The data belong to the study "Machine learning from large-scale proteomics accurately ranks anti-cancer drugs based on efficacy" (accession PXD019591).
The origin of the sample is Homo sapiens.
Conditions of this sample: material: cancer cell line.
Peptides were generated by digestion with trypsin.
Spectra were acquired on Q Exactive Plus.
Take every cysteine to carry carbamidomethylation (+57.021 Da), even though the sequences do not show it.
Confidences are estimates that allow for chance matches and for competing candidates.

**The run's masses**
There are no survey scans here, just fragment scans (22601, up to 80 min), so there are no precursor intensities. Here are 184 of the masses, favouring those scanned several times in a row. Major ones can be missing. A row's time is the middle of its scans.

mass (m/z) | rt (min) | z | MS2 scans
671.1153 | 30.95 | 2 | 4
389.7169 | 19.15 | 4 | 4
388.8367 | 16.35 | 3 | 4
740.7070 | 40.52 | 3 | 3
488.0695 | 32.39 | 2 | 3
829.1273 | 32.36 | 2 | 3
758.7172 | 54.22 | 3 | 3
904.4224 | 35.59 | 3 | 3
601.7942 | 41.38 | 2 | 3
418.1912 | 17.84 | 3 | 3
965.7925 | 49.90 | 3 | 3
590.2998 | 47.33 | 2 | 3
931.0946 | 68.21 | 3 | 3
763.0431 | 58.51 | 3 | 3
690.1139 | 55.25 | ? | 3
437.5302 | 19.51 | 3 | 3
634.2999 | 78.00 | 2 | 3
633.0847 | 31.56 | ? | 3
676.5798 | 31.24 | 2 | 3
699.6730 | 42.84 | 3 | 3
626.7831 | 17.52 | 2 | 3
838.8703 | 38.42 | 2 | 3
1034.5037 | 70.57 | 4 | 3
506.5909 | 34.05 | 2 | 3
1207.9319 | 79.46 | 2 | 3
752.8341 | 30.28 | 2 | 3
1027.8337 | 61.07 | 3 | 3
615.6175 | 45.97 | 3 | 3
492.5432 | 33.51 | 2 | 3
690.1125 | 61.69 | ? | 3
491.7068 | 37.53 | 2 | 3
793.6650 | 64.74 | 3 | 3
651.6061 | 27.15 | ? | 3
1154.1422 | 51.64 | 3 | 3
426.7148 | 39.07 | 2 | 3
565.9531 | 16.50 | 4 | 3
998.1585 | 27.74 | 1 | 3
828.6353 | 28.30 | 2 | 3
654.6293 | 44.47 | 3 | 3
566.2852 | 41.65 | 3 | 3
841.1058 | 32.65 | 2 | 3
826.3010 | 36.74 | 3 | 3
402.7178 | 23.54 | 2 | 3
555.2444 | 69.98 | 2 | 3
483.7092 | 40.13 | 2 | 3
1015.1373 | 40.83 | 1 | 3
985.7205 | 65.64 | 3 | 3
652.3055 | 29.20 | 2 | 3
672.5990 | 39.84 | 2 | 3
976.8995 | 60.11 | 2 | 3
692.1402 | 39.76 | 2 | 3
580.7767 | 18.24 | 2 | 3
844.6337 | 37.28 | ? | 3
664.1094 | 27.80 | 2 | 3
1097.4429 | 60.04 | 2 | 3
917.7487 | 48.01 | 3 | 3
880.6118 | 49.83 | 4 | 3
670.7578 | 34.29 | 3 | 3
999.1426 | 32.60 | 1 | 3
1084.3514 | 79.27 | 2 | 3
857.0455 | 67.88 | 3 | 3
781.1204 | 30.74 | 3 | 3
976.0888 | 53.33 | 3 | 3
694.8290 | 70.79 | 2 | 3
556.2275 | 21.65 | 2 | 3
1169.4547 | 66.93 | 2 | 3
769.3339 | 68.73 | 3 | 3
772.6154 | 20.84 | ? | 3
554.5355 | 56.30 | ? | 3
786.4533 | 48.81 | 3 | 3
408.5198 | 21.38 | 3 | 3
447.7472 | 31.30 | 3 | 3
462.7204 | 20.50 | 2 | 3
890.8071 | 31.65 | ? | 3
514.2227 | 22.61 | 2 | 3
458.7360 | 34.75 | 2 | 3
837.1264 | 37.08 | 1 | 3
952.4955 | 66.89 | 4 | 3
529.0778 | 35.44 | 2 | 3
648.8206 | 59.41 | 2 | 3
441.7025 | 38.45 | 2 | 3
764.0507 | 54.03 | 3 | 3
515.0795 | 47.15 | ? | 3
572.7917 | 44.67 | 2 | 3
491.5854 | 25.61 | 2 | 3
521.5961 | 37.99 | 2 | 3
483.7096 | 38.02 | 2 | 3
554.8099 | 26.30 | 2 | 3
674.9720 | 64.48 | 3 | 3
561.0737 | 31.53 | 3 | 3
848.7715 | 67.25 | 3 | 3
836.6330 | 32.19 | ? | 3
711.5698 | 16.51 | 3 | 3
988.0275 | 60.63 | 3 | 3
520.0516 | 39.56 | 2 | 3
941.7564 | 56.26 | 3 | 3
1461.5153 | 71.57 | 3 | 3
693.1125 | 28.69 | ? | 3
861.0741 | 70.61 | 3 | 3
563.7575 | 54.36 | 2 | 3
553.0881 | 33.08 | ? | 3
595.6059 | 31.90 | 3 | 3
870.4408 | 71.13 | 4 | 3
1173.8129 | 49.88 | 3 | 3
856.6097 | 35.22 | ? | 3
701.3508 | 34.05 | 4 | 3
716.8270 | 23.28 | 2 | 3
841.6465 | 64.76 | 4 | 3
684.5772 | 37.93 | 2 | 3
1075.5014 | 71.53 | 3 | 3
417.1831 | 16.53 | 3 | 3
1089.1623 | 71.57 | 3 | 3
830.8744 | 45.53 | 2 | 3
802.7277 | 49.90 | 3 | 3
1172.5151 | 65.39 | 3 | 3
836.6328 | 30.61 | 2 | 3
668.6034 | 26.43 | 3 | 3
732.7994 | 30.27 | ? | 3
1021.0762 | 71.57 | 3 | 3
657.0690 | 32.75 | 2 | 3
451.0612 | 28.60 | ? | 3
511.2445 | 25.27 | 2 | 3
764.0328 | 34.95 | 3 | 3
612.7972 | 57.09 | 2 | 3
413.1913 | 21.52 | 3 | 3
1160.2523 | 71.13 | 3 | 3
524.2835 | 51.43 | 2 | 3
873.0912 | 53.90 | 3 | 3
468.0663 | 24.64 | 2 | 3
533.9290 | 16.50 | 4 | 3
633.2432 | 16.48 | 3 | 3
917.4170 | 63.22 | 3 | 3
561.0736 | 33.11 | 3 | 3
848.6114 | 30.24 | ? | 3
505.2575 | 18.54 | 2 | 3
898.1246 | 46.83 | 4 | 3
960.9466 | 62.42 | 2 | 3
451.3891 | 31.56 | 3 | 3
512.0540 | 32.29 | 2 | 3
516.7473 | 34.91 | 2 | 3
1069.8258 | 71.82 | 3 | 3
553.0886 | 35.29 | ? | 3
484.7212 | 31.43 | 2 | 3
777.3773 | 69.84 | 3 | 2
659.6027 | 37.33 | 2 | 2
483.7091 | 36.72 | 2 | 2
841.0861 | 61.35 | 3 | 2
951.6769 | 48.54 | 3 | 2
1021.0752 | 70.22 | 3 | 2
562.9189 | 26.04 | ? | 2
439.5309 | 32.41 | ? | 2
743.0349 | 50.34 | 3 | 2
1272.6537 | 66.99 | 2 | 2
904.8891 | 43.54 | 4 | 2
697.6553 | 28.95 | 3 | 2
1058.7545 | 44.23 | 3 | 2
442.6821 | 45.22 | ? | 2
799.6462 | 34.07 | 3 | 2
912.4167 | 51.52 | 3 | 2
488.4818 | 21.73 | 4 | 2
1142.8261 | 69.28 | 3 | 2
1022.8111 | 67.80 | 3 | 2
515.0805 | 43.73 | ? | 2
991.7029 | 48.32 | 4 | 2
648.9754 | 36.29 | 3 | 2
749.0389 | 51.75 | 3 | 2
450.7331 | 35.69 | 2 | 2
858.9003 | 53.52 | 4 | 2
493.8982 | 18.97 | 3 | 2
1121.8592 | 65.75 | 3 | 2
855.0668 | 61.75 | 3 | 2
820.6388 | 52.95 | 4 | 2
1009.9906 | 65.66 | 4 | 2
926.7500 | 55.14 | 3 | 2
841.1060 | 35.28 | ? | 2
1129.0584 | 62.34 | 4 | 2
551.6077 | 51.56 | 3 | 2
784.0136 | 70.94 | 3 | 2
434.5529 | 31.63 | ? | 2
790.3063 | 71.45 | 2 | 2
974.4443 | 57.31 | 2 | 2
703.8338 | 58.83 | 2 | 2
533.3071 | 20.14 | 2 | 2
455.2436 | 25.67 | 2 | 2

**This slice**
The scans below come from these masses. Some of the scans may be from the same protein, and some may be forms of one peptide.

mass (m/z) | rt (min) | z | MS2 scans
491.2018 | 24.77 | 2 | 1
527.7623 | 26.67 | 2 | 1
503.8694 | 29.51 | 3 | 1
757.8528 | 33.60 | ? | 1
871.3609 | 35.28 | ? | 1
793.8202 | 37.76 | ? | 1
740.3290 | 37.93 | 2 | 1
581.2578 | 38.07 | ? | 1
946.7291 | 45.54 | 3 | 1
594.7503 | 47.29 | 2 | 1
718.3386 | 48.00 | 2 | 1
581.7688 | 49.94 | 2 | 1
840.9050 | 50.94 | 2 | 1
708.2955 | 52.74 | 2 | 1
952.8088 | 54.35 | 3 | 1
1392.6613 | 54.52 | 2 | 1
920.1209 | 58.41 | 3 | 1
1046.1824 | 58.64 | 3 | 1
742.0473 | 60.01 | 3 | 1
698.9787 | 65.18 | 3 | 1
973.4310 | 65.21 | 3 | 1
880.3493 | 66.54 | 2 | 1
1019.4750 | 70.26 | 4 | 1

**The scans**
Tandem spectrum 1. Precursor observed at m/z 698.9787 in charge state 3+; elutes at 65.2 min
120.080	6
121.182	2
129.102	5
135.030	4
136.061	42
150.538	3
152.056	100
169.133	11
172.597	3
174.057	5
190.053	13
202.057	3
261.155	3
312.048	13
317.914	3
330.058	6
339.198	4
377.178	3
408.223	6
Matched peaks:
y2	261.155
b1	190.053
y1-18	129.102
Candidates, best first:
* (+42.01)-M(+15.99)EVS(+79.97)PLQPVNENMQVNK (0.40)
* (+42.01)-MEVS(+79.97)PLQPVNENM(+15.99)QVNK (0.20)
* another sequence or form (0.40)
Too few site-determining ions to place the modification firmly.

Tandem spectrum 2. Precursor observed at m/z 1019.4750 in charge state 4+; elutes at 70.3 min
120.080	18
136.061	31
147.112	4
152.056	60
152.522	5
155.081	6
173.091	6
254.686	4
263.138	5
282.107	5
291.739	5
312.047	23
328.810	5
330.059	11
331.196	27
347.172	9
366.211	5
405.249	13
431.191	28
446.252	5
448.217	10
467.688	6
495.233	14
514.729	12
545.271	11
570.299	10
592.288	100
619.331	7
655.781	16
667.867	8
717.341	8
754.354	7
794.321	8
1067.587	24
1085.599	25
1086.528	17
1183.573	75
Matched peaks:
y1	147.112
y3	331.196
y9^2+	495.233
y10	1086.528
y11	1183.573
y11^2+	592.288
b3	347.172
b4	448.217
b5	545.271
y9-98^2+	446.252
y11-98	1085.599
b4-17	431.191
internal-AT-18	155.081
internal-AT	173.091
imm F	120.080
Candidates, best first:
* QAFTPSSTMMEVFLQEKS(+79.97)PAVATSTAAPPPPSS(+79.97)PLPSK (0.30)
* QAFTPSSTMMEVFLQEKSPAVATS(+79.97)TAAPPPPSS(+79.97)PLPSK (0.05)
* QAFTPSSTMMEVFLQEKS(+79.97)PAVATSTAAPPPPS(+79.97)SPLPSK (0.05)
* another sequence or form (0.60)
Too few site-determining ions to place the modification firmly.

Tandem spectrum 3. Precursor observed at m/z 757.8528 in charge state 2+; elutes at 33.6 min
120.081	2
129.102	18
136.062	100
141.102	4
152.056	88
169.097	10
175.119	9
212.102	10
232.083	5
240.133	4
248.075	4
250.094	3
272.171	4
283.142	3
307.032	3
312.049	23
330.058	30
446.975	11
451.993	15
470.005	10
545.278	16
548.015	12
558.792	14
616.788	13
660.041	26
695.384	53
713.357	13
Matched peaks:
y1	175.119
y2	272.171
y7	695.384
y12^2+	616.788
b2	169.097
b3	283.142
a2	141.102
Candidates, best first:
* APNPTATS(+79.97)PPASAPR (0.60)
* APNPTAT(+79.97)SPPASAPR (0.15)
* APNPT(+79.97)ATSPPASAPR (0.10)
Too few site-determining ions to place the modification firmly.

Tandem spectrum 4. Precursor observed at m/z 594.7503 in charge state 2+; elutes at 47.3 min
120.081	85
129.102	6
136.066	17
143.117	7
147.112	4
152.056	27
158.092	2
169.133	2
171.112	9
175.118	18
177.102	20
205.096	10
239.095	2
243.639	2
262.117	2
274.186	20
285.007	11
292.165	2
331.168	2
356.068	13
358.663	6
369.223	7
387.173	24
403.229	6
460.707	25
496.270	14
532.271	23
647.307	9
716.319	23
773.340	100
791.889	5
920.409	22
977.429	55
Matched peaks:
y1	175.118
y2	274.186
y3	403.229
y4	532.271
b2	171.112
y1-17	158.092
y6-98	716.319
y6-98^2+	358.663
y7-98	773.340
y7-98^2+	387.173
y8-98	920.409
y8-98^2+	460.707
y9-98	977.429
a2	143.117
internal-GF-28	177.102
internal-GF	205.096
internal-GFG	262.117
imm F	120.081
Candidates, best first:
* LGFGS(+79.97)DEEVR (0.99)

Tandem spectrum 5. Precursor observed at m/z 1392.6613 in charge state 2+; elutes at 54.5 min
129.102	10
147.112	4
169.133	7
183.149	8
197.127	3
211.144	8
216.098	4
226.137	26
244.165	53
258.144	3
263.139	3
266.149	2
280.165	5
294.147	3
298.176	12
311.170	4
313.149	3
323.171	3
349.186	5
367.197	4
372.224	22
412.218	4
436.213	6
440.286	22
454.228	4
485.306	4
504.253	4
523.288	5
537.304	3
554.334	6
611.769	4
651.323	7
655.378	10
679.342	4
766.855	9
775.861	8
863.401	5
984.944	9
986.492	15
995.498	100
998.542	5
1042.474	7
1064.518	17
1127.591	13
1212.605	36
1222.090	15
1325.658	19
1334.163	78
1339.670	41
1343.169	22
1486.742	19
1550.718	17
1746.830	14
Matched peaks:
y1	147.112
y2	244.165
y4	440.286
y5	554.334
y6	655.378
y9	998.542
y10	1127.591
y12	1339.670
y13	1486.742
y18^2+	995.498
y1-18	129.102
y5-17	537.304
y18-18^2+	986.492
b4-18	323.171
b6-18	523.288
b24-98^2+	1222.090
internal-VP-28	169.133
internal-PL-28	183.149
internal-VP	197.127
internal-PL	211.144
internal-TN	216.098
internal-PPA	266.149
internal-PLS-18	280.165
internal-PLS	298.176
internal-NPV	311.170
internal-TNP	313.149
internal-PPAT	367.197
internal-TNPV	412.218
internal-PPATH	504.253
internal-PPATHF	651.323
Candidates, best first:
* GSVPLSSS(+79.97)PPATHFPDETEITNPVPK (0.40)
* GS(+79.97)VPLSSSPPATHFPDETEITNPVPK (0.20)
* GSVPLS(+79.97)SSPPATHFPDETEITNPVPK (0.15)
* GSVPLSSSPPAT(+79.97)HFPDETEITNPVPK (0.10)
* another sequence or form (0.15)
Too few site-determining ions to place the modification firmly.

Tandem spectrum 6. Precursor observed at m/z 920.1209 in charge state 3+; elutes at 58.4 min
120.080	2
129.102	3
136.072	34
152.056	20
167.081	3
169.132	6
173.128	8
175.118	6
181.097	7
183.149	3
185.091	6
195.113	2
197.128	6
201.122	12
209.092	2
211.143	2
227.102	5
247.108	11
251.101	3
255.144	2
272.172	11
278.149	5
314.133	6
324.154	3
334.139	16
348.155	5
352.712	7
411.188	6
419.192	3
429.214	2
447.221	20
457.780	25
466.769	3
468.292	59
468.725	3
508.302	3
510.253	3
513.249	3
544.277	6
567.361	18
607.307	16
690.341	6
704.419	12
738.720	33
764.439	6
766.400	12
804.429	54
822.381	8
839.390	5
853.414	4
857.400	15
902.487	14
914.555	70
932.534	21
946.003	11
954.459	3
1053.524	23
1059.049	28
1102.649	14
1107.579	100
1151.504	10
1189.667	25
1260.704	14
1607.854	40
Matched peaks:
y1	175.118
y2	272.172
y4	468.292
y5	567.361
y6	704.419
y6^2+	352.712
y8	914.555
y8^2+	457.780
y9^2+	508.302
y11	1189.667
y12	1260.704
y15	1607.854
y15^2+	804.429
y17^2+	902.487
y18^2+	946.003
y20^2+	1059.049
y21^2+	1107.579
y23^3+	853.414
b2	201.122
b10	1151.504
y2-17	255.144
b4-98	447.221
b5-98	544.277
b8-98	857.400
b9-98	954.459
b10-98	1053.524
a2	173.128
internal-SP-18	167.081
internal-PV-28	169.132
internal-PL-28	183.149
internal-SP	185.091
internal-PP	195.113
internal-PV	197.128
internal-PE-18	209.092
internal-PL	211.143
internal-PE	227.102
internal-SY	251.101
internal-PES	314.133
internal-PPE	324.154
internal-PSY	348.155
internal-PPES	411.188
internal-PSYA	419.192
internal-PESPV	510.253
internal-PPESPV	607.307
Candidates, best first:
* ISYT(+79.97)PPESPVPSYASSTPLHVPVPR (0.95)

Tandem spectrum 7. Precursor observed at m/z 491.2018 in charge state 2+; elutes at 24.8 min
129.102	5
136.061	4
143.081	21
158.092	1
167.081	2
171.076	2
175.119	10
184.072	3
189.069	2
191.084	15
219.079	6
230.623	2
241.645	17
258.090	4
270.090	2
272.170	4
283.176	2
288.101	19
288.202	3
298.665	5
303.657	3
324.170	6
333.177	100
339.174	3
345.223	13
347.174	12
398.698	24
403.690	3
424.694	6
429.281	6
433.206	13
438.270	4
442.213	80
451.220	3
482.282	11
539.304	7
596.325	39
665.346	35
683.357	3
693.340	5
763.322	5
Matched peaks:
y1	175.119
y2	288.202
y3	345.223
y4	482.282
y4^2+	241.645
y5	539.304
y6	596.325
y6^2+	298.665
y7	763.322
b2	219.079
y1-17	158.092
y7-98	665.346
y7-98^2+	333.177
y8-98^2+	398.698
b3-98	288.101
a2	191.084
precursor-98^2+	442.213
Candidates, best first:
* SMS(+79.97)GGHGLR (0.99)

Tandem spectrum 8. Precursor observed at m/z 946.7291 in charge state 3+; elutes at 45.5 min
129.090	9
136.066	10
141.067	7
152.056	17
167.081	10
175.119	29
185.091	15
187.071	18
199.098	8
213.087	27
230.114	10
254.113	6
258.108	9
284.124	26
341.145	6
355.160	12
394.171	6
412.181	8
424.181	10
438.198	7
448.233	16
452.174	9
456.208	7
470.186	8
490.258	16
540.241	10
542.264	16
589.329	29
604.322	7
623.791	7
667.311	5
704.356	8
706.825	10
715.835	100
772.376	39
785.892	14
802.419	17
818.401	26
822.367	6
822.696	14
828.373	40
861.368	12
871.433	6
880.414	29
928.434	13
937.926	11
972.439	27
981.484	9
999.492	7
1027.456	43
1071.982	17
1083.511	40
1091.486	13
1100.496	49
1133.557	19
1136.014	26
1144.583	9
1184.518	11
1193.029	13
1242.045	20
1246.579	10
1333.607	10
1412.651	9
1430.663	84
Matched peaks:
y1	175.119
y4	490.258
y5	589.329
y6	704.356
y7	818.401
y9	1083.511
y9^2+	542.264
y10	1246.579
y10^2+	623.791
y11	1333.607
y11^2+	667.311
y12	1430.663
y12^2+	715.835
y13^2+	772.376
y15^2+	880.414
y16^2+	937.926
b2	187.071
b3	258.108
b4	355.160
b5	470.186
y12-18	1412.651
y12-18^2+	706.825
y17-98^2+	972.439
y19-98^2+	1071.982
y20-98^2+	1100.496
y21-98^2+	1136.014
y23-98^2+	1242.045
b5-18	452.174
a3	230.114
internal-PS-18	167.081
internal-PS	185.091
internal-PD	213.087
internal-DAP	284.124
internal-PDAG	341.145
internal-PDAGA	412.181
internal-PDAGAQ	540.241
Candidates, best first:
* ADAPDAGAQS(+79.97)DSELPSYHQNDVSLDR (0.99)

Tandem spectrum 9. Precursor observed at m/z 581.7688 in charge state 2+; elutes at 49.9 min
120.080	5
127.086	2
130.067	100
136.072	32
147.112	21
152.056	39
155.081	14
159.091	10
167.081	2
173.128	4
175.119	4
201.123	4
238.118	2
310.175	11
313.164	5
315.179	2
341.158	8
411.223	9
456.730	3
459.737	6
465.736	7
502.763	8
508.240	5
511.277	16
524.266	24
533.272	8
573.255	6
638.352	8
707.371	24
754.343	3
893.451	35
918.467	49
Matched peaks: nothing assigned
Candidates, best first: not identified

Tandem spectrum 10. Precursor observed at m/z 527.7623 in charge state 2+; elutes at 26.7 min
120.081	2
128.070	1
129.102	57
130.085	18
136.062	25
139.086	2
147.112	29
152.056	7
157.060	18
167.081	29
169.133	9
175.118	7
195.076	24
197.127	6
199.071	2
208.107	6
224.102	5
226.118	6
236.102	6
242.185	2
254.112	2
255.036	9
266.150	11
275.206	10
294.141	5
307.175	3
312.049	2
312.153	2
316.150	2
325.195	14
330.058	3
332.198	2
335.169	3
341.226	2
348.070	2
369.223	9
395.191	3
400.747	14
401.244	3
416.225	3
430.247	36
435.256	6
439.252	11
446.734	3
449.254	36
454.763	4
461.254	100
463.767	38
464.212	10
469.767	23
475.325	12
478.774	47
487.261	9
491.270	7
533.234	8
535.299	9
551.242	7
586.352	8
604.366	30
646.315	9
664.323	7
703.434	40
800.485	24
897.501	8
Matched peaks:
y1	147.112
y2	275.206
y4	475.325
y5	604.366
y6	703.434
y7	800.485
y7^2+	400.747
b2	255.036
y1-18	129.102
y1-17	130.085
y5-18	586.352
y8-98^2+	435.256
b2-98	157.060
b3-98	254.112
precursor-98^2+	478.774
internal-VES	316.150
Candidates, best first:
* SS(+79.97)PVESLKK (0.95)
* S(+79.97)SPVESLKK (0.05)
Too few site-determining ions to place the modification firmly.

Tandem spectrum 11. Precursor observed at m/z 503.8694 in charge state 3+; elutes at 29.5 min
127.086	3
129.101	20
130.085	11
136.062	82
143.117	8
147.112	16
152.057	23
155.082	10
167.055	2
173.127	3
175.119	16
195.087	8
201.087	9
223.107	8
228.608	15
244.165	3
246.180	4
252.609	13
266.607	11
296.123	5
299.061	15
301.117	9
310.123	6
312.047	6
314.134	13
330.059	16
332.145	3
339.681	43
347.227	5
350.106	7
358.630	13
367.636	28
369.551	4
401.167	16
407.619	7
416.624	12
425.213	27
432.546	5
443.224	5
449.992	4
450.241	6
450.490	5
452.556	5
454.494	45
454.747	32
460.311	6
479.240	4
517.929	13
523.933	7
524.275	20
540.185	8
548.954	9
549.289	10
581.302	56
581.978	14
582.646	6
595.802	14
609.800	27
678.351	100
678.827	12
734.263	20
Matched peaks:
y1	175.119
y3	425.213
y4	524.275
y5	581.302
y6	678.351
y6^2+	339.681
b2	195.087
b3	332.145
b7^2+	416.624
b3-18	314.134
b4-98	401.167
b4-98^2+	201.087
b5-98^2+	266.607
b6-98^2+	310.123
b6-18^2+	350.106
b7-98	734.263
b7-98^2+	367.636
b7-18^2+	407.619
internal-PG-28	127.086
internal-PG	155.082
Candidates, best first:
* HGHS(+79.97)MSDPGVSYR (0.98)

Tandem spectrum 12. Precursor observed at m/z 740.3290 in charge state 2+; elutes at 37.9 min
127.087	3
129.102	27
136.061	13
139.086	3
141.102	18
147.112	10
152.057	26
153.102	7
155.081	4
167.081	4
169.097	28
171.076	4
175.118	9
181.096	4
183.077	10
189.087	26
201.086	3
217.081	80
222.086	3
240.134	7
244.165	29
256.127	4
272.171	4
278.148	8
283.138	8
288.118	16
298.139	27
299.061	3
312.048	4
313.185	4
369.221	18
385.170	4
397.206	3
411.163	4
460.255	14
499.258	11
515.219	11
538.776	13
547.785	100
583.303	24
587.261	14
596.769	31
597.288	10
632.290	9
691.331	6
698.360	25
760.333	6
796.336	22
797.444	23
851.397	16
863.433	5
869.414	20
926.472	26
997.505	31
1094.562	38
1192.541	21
Matched peaks:
y1	147.112
y2	244.165
y3	411.163
y6	796.336
y10	1192.541
y10^2+	596.769
y11^2+	632.290
b2	217.081
b3	288.118
b4	385.170
y1-18	129.102
y3-98	313.185
y4-98	460.255
y6-98	698.360
y8-98	926.472
y9-98	997.505
y9-98^2+	499.258
y10-98	1094.562
y10-98^2+	547.785
y11-98^2+	583.303
a2	189.087
internal-AP-28	141.102
internal-AP	169.097
internal-EA-18	183.077
internal-EA	201.086
internal-APA	240.134
internal-EAP	298.139
internal-PAEV	397.206
Candidates, best first:
* SEAPAEVTHFS(+79.97)PK (0.99)

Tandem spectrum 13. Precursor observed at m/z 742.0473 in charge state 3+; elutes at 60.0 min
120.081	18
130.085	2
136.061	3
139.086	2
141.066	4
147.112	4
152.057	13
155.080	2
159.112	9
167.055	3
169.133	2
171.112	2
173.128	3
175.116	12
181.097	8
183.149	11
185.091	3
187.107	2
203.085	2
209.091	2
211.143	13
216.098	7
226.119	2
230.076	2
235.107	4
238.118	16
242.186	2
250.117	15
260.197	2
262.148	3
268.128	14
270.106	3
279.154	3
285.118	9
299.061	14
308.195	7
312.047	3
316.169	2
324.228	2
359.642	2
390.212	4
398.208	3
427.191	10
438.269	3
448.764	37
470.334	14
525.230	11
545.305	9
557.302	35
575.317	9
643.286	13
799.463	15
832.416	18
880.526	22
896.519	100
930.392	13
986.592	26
Matched peaks:
y1	147.112
y2	260.197
y4	470.334
y7	799.463
y8	896.519
y8^2+	448.764
b9	930.392
y1-17	130.085
y2-18	242.186
b2-18	141.066
b3-18	270.106
b6-98	525.230
b9-98	832.416
internal-PPL	308.195
internal-PIL	324.228
internal-PSQN	427.191
internal-NPIL	438.269
internal-PGT(+79.97)PPL	643.286
Candidates, best first:
* ASEPGT(+79.97)PPLPTSLPSQNPILK (0.65)
* AS(+79.97)EPGTPPLPTSLPSQNPILK (0.20)
* another sequence or form (0.15)
Too few site-determining ions to place the modification firmly.

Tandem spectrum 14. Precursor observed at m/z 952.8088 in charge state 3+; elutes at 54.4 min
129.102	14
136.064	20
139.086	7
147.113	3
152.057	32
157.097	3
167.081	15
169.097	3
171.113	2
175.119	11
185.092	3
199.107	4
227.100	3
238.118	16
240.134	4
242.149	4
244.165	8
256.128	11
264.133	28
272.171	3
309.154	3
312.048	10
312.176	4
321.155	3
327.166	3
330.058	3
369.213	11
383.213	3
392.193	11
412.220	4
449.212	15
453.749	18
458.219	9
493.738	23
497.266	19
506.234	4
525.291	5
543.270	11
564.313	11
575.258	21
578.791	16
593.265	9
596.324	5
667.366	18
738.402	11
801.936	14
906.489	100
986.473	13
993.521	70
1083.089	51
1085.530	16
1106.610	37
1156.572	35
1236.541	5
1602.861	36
Matched peaks:
y1	175.119
y2	312.176
y3	383.213
y5	525.291
y6	596.324
y7	667.366
y8	738.402
y10	906.489
y10^2+	453.749
y11	993.521
y11^2+	497.266
y12	1106.610
y17	1602.861
y17^2+	801.936
b2-98	167.081
b3-98	264.133
b4-98	321.155
b5-98	392.193
b6-98	449.212
b7-98	506.234
b8-98	593.265
b13-98	986.473
b14-98	1085.530
b15-98	1156.572
b15-18	1236.541
internal-SP-28	157.097
internal-AP	169.097
internal-AV	171.113
internal-SP	185.092
internal-APS-18	238.118
internal-PAA	240.134
internal-LQ	242.149
internal-APS	256.128
internal-APSA	327.166
internal-PSAL	369.213
Candidates, best first:
* S(+79.97)PPGAGGSPPGAAVAPSALQLSPAAAAAAAHR (0.80)
* SPPGAGGS(+79.97)PPGAAVAPSALQLSPAAAAAAAHR (0.15)
Too few site-determining ions to place the modification firmly.

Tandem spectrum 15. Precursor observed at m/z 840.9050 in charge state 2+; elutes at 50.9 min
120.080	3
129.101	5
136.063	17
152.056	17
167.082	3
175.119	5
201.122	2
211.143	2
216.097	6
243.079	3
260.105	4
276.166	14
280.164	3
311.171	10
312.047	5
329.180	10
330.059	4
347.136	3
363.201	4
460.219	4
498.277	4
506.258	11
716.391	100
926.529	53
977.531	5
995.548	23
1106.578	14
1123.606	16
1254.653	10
Matched peaks:
y1	175.119
y2	276.166
y4	506.258
y6	716.391
y8	926.529
b2	201.122
b3	329.180
b4	460.219
y9-98	995.548
y9-98^2+	498.277
y10-98	1123.606
y11-98	1254.653
b3-18	311.171
internal-PI	211.143
internal-SQ	216.097
internal-QM	260.105
internal-SQM	347.136
Candidates, best first:
* LSQMQS(+79.97)PIPLTETR (0.99)

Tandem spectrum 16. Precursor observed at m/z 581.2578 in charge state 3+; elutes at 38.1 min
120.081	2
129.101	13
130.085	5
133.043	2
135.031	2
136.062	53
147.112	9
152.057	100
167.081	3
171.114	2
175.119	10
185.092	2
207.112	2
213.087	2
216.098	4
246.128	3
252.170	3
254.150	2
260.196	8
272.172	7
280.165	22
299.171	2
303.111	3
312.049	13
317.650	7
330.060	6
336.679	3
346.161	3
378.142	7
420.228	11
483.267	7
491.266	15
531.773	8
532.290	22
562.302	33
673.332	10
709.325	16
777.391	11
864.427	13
Matched peaks:
y1	147.112
y2	260.196
y3	420.228
y4	491.266
y5	562.302
y7	777.391
y8	864.427
b3	378.142
y1-18	129.101
y1-17	130.085
y6-17	673.332
b2-98	167.081
b3-98	280.165
b10-98	709.325
internal-SGA	216.098
internal-AAC	303.111
imm C(cam)	133.043
Candidates, best first:
* S(+79.97)PLGGGGGSGASSQAACLK (0.90)
* SPLGGGGGS(+79.97)GASSQAACLK (0.05)
Too few site-determining ions to place the modification firmly.

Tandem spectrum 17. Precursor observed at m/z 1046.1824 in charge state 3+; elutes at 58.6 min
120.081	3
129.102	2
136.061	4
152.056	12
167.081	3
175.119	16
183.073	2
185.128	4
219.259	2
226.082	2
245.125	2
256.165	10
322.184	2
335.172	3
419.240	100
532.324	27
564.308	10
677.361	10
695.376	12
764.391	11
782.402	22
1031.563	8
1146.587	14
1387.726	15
Matched peaks:
y1	175.119
y2	322.184
y3	419.240
y4	532.324
y9	1031.563
y10	1146.587
y12	1387.726
b7	695.376
b8	782.402
b4-18	335.172
b7-18	677.361
b8-18	764.391
imm F	120.081
Candidates, best first:
* PGPTQTLSPNGENNNDIIQDNNGTIIPFR (0.90)

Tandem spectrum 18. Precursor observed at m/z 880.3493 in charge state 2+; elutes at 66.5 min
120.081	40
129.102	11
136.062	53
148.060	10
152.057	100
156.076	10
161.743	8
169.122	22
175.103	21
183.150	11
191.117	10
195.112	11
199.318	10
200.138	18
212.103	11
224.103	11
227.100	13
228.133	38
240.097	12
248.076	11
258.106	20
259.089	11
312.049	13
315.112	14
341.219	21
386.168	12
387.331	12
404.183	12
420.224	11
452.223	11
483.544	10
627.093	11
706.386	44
Matched peaks:
y1	148.060
y3	404.183
b2	228.133
b3	341.219
y2-18	258.106
y2-17	259.089
y3-18	386.168
a2	200.138
Candidates, best first:
* NILVS(+79.97)DMEMNEQQE (0.90)

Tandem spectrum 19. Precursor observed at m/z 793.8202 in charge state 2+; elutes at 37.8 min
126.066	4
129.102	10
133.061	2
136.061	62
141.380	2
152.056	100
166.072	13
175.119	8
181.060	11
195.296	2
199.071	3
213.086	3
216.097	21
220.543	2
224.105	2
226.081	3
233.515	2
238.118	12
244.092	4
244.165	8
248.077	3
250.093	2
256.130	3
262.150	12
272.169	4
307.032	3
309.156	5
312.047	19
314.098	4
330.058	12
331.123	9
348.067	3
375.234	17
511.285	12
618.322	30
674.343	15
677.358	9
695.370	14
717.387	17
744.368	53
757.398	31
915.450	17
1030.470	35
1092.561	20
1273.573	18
Matched peaks:
y1	175.119
y2	262.150
y3	375.234
y5	618.322
y6	717.387
b2	216.097
b3	331.123
y8-98	915.450
y9-98	1030.470
y11-98	1273.573
b2-17	199.071
b3-17	314.098
Candidates, best first:
* SQDQDS(+79.97)EVNELSR (0.99)

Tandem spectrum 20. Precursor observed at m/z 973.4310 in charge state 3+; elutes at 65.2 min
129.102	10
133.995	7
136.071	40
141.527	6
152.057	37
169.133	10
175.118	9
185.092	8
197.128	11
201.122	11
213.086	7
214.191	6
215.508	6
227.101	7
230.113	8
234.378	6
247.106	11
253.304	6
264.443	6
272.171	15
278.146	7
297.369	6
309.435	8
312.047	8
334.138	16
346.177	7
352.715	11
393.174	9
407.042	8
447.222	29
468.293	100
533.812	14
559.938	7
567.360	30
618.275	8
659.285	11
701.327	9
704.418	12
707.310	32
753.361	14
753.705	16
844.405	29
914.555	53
Matched peaks:
y1	175.118
y2	272.171
y4	468.293
y5	567.360
y6	704.418
y6^2+	352.715
y8	914.555
y15^2+	844.405
b2	201.122
b3-18	346.177
b4-98	447.222
internal-PV-28	169.133
internal-PS	185.092
internal-PV	197.128
internal-PE	227.101
Candidates, best first:
* ISYT(+79.97)PPES(+79.97)PVPSYASST(+79.97)PLHVPVPR (0.25)
* ISYT(+79.97)PPES(+79.97)PVPSYAS(+79.97)STPLHVPVPR (0.15)
* ISYT(+79.97)PPES(+79.97)PVPSYASS(+79.97)TPLHVPVPR (0.10)
* ISYT(+79.97)PPES(+79.97)PVPSY(+79.97)ASSTPLHVPVPR (0.10)
* another sequence or form (0.40)
Too few site-determining ions to place the modification firmly.

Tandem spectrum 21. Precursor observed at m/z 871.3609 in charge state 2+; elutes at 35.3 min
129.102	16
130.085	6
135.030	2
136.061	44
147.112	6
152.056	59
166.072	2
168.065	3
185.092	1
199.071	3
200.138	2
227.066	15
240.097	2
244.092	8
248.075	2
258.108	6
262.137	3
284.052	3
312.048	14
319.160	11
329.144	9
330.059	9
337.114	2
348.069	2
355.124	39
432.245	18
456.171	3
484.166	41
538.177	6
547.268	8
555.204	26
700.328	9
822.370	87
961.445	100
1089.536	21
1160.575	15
Matched peaks:
y1	147.112
y2	262.137
y3	319.160
y4	432.245
y5	547.268
y9	961.445
y10	1089.536
y11	1160.575
y1-18	129.102
y1-17	130.085
y13-18^2+	700.328
b2-98	227.066
b3-98	355.124
b4-98	484.166
b5-98	555.204
precursor-98^2+	822.370
internal-PS	185.092
internal-AK	200.138
internal-QE-18	240.097
internal-DQ	244.092
internal-QE	258.108
internal-QEA	329.144
Candidates, best first:
* (+42.01)-S(+79.97)DQEAKPSTEDLGDK (0.99)

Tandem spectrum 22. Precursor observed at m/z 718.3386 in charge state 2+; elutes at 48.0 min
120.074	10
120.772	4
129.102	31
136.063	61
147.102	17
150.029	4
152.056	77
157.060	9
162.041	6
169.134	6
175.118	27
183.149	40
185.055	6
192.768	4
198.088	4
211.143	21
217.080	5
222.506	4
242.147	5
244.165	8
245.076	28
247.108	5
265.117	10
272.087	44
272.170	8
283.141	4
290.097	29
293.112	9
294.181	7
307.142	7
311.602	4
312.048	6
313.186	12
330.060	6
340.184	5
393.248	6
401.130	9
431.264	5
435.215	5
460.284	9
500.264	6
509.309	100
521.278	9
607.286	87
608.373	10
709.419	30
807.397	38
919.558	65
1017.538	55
Matched peaks: nothing assigned
Candidates, best first: not identified

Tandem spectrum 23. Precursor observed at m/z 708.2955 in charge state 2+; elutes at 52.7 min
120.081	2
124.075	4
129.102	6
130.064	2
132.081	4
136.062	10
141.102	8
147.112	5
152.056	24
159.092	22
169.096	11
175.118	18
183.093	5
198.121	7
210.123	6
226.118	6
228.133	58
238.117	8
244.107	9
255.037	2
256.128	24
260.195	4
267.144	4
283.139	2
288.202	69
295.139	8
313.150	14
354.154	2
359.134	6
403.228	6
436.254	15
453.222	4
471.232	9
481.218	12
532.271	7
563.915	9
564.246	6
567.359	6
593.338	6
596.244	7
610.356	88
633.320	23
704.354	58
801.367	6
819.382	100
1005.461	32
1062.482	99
Matched peaks:
y1	175.118
y2	288.202
y3	403.228
y4	532.271
y5	633.320
y6	704.354
y7	819.382
y8	1005.461
y9	1062.482
b2	255.037
y7-18	801.367
b3-98	256.128
b4-98	313.150
internal-GW	244.107
internal-GWD	359.134
imm W	159.092
Candidates, best first:
* SS(+79.97)VGWDATEDLR (0.65)
* S(+79.97)SVGWDATEDLR (0.30)
Too few site-determining ions to place the modification firmly.

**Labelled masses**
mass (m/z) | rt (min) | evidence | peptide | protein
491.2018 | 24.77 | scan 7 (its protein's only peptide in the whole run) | SMS(+79.97)GGHGLR | TSC2 (rests on one peptide)
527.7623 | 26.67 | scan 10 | SS(+79.97)PVESLKK (site uncertain) | EIF4ENIF1
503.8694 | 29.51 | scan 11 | HGHS(+79.97)MSDPGVSYR | PDHA1 (or a close relative)
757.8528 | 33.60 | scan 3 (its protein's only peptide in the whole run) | APNPTATS(+79.97)PPASAPR (site uncertain) | CCDC71 (rests on one peptide)
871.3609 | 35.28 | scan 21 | (+42.01)-S(+79.97)DQEAKPSTEDLGDK | SUMO1
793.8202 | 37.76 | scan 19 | SQDQDS(+79.97)EVNELSR | ZC3H18
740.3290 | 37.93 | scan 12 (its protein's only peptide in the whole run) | SEAPAEVTHFS(+79.97)PK | TTC33 (rests on one peptide)
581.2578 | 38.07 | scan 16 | S(+79.97)PLGGGGGSGASSQAACLK (site uncertain) | MSL1
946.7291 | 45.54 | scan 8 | ADAPDAGAQS(+79.97)DSELPSYHQNDVSLDR | GBF1 (or a close relative)
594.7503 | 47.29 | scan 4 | LGFGS(+79.97)DEEVR | KMT2A
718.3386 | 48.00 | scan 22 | unassigned | -
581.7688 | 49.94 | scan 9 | unassigned | -
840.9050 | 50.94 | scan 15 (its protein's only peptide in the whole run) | LSQMQS(+79.97)PIPLTETR | CTU2 (rests on one peptide)
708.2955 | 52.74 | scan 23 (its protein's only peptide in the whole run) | SS(+79.97)VGWDATEDLR (site uncertain) | ARHGAP25 (rests on one peptide)
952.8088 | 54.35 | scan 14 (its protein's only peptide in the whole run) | S(+79.97)PPGAGGSPPGAAVAPSALQLSPAAAAAAAHR (site uncertain) | IRX3 (rests on one peptide)
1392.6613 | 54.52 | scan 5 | GSVPLSSS(+79.97)PPATHFPDETEITNPVPK (only a guess) | TOP2A, if the peptide is right
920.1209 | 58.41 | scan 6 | ISYT(+79.97)PPESPVPSYASSTPLHVPVPR | ETV6
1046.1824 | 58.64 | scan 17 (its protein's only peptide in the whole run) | PGPTQTLSPNGENNNDIIQDNNGTIIPFR | MAPRE2 (rests on one peptide)
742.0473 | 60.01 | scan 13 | ASEPGT(+79.97)PPLPTSLPSQNPILK (site uncertain) | SRRT
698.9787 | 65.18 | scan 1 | (+42.01)-M(+15.99)EVS(+79.97)PLQPVNENMQVNK (only a guess) | TOP2A, if the peptide is right
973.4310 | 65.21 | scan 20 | ISYT(+79.97)PPES(+79.97)PVPSYASST(+79.97)PLHVPVPR (only a guess) | ETV6, if the peptide is right
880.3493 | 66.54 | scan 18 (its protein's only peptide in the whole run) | NILVS(+79.97)DMEMNEQQE | MRC2 (rests on one peptide)
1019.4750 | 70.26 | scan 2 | QAFTPSSTMMEVFLQEKS(+79.97)PAVATSTAAPPPPSS(+79.97)PLPSK (only a guess) | UBAP2L, if the peptide is right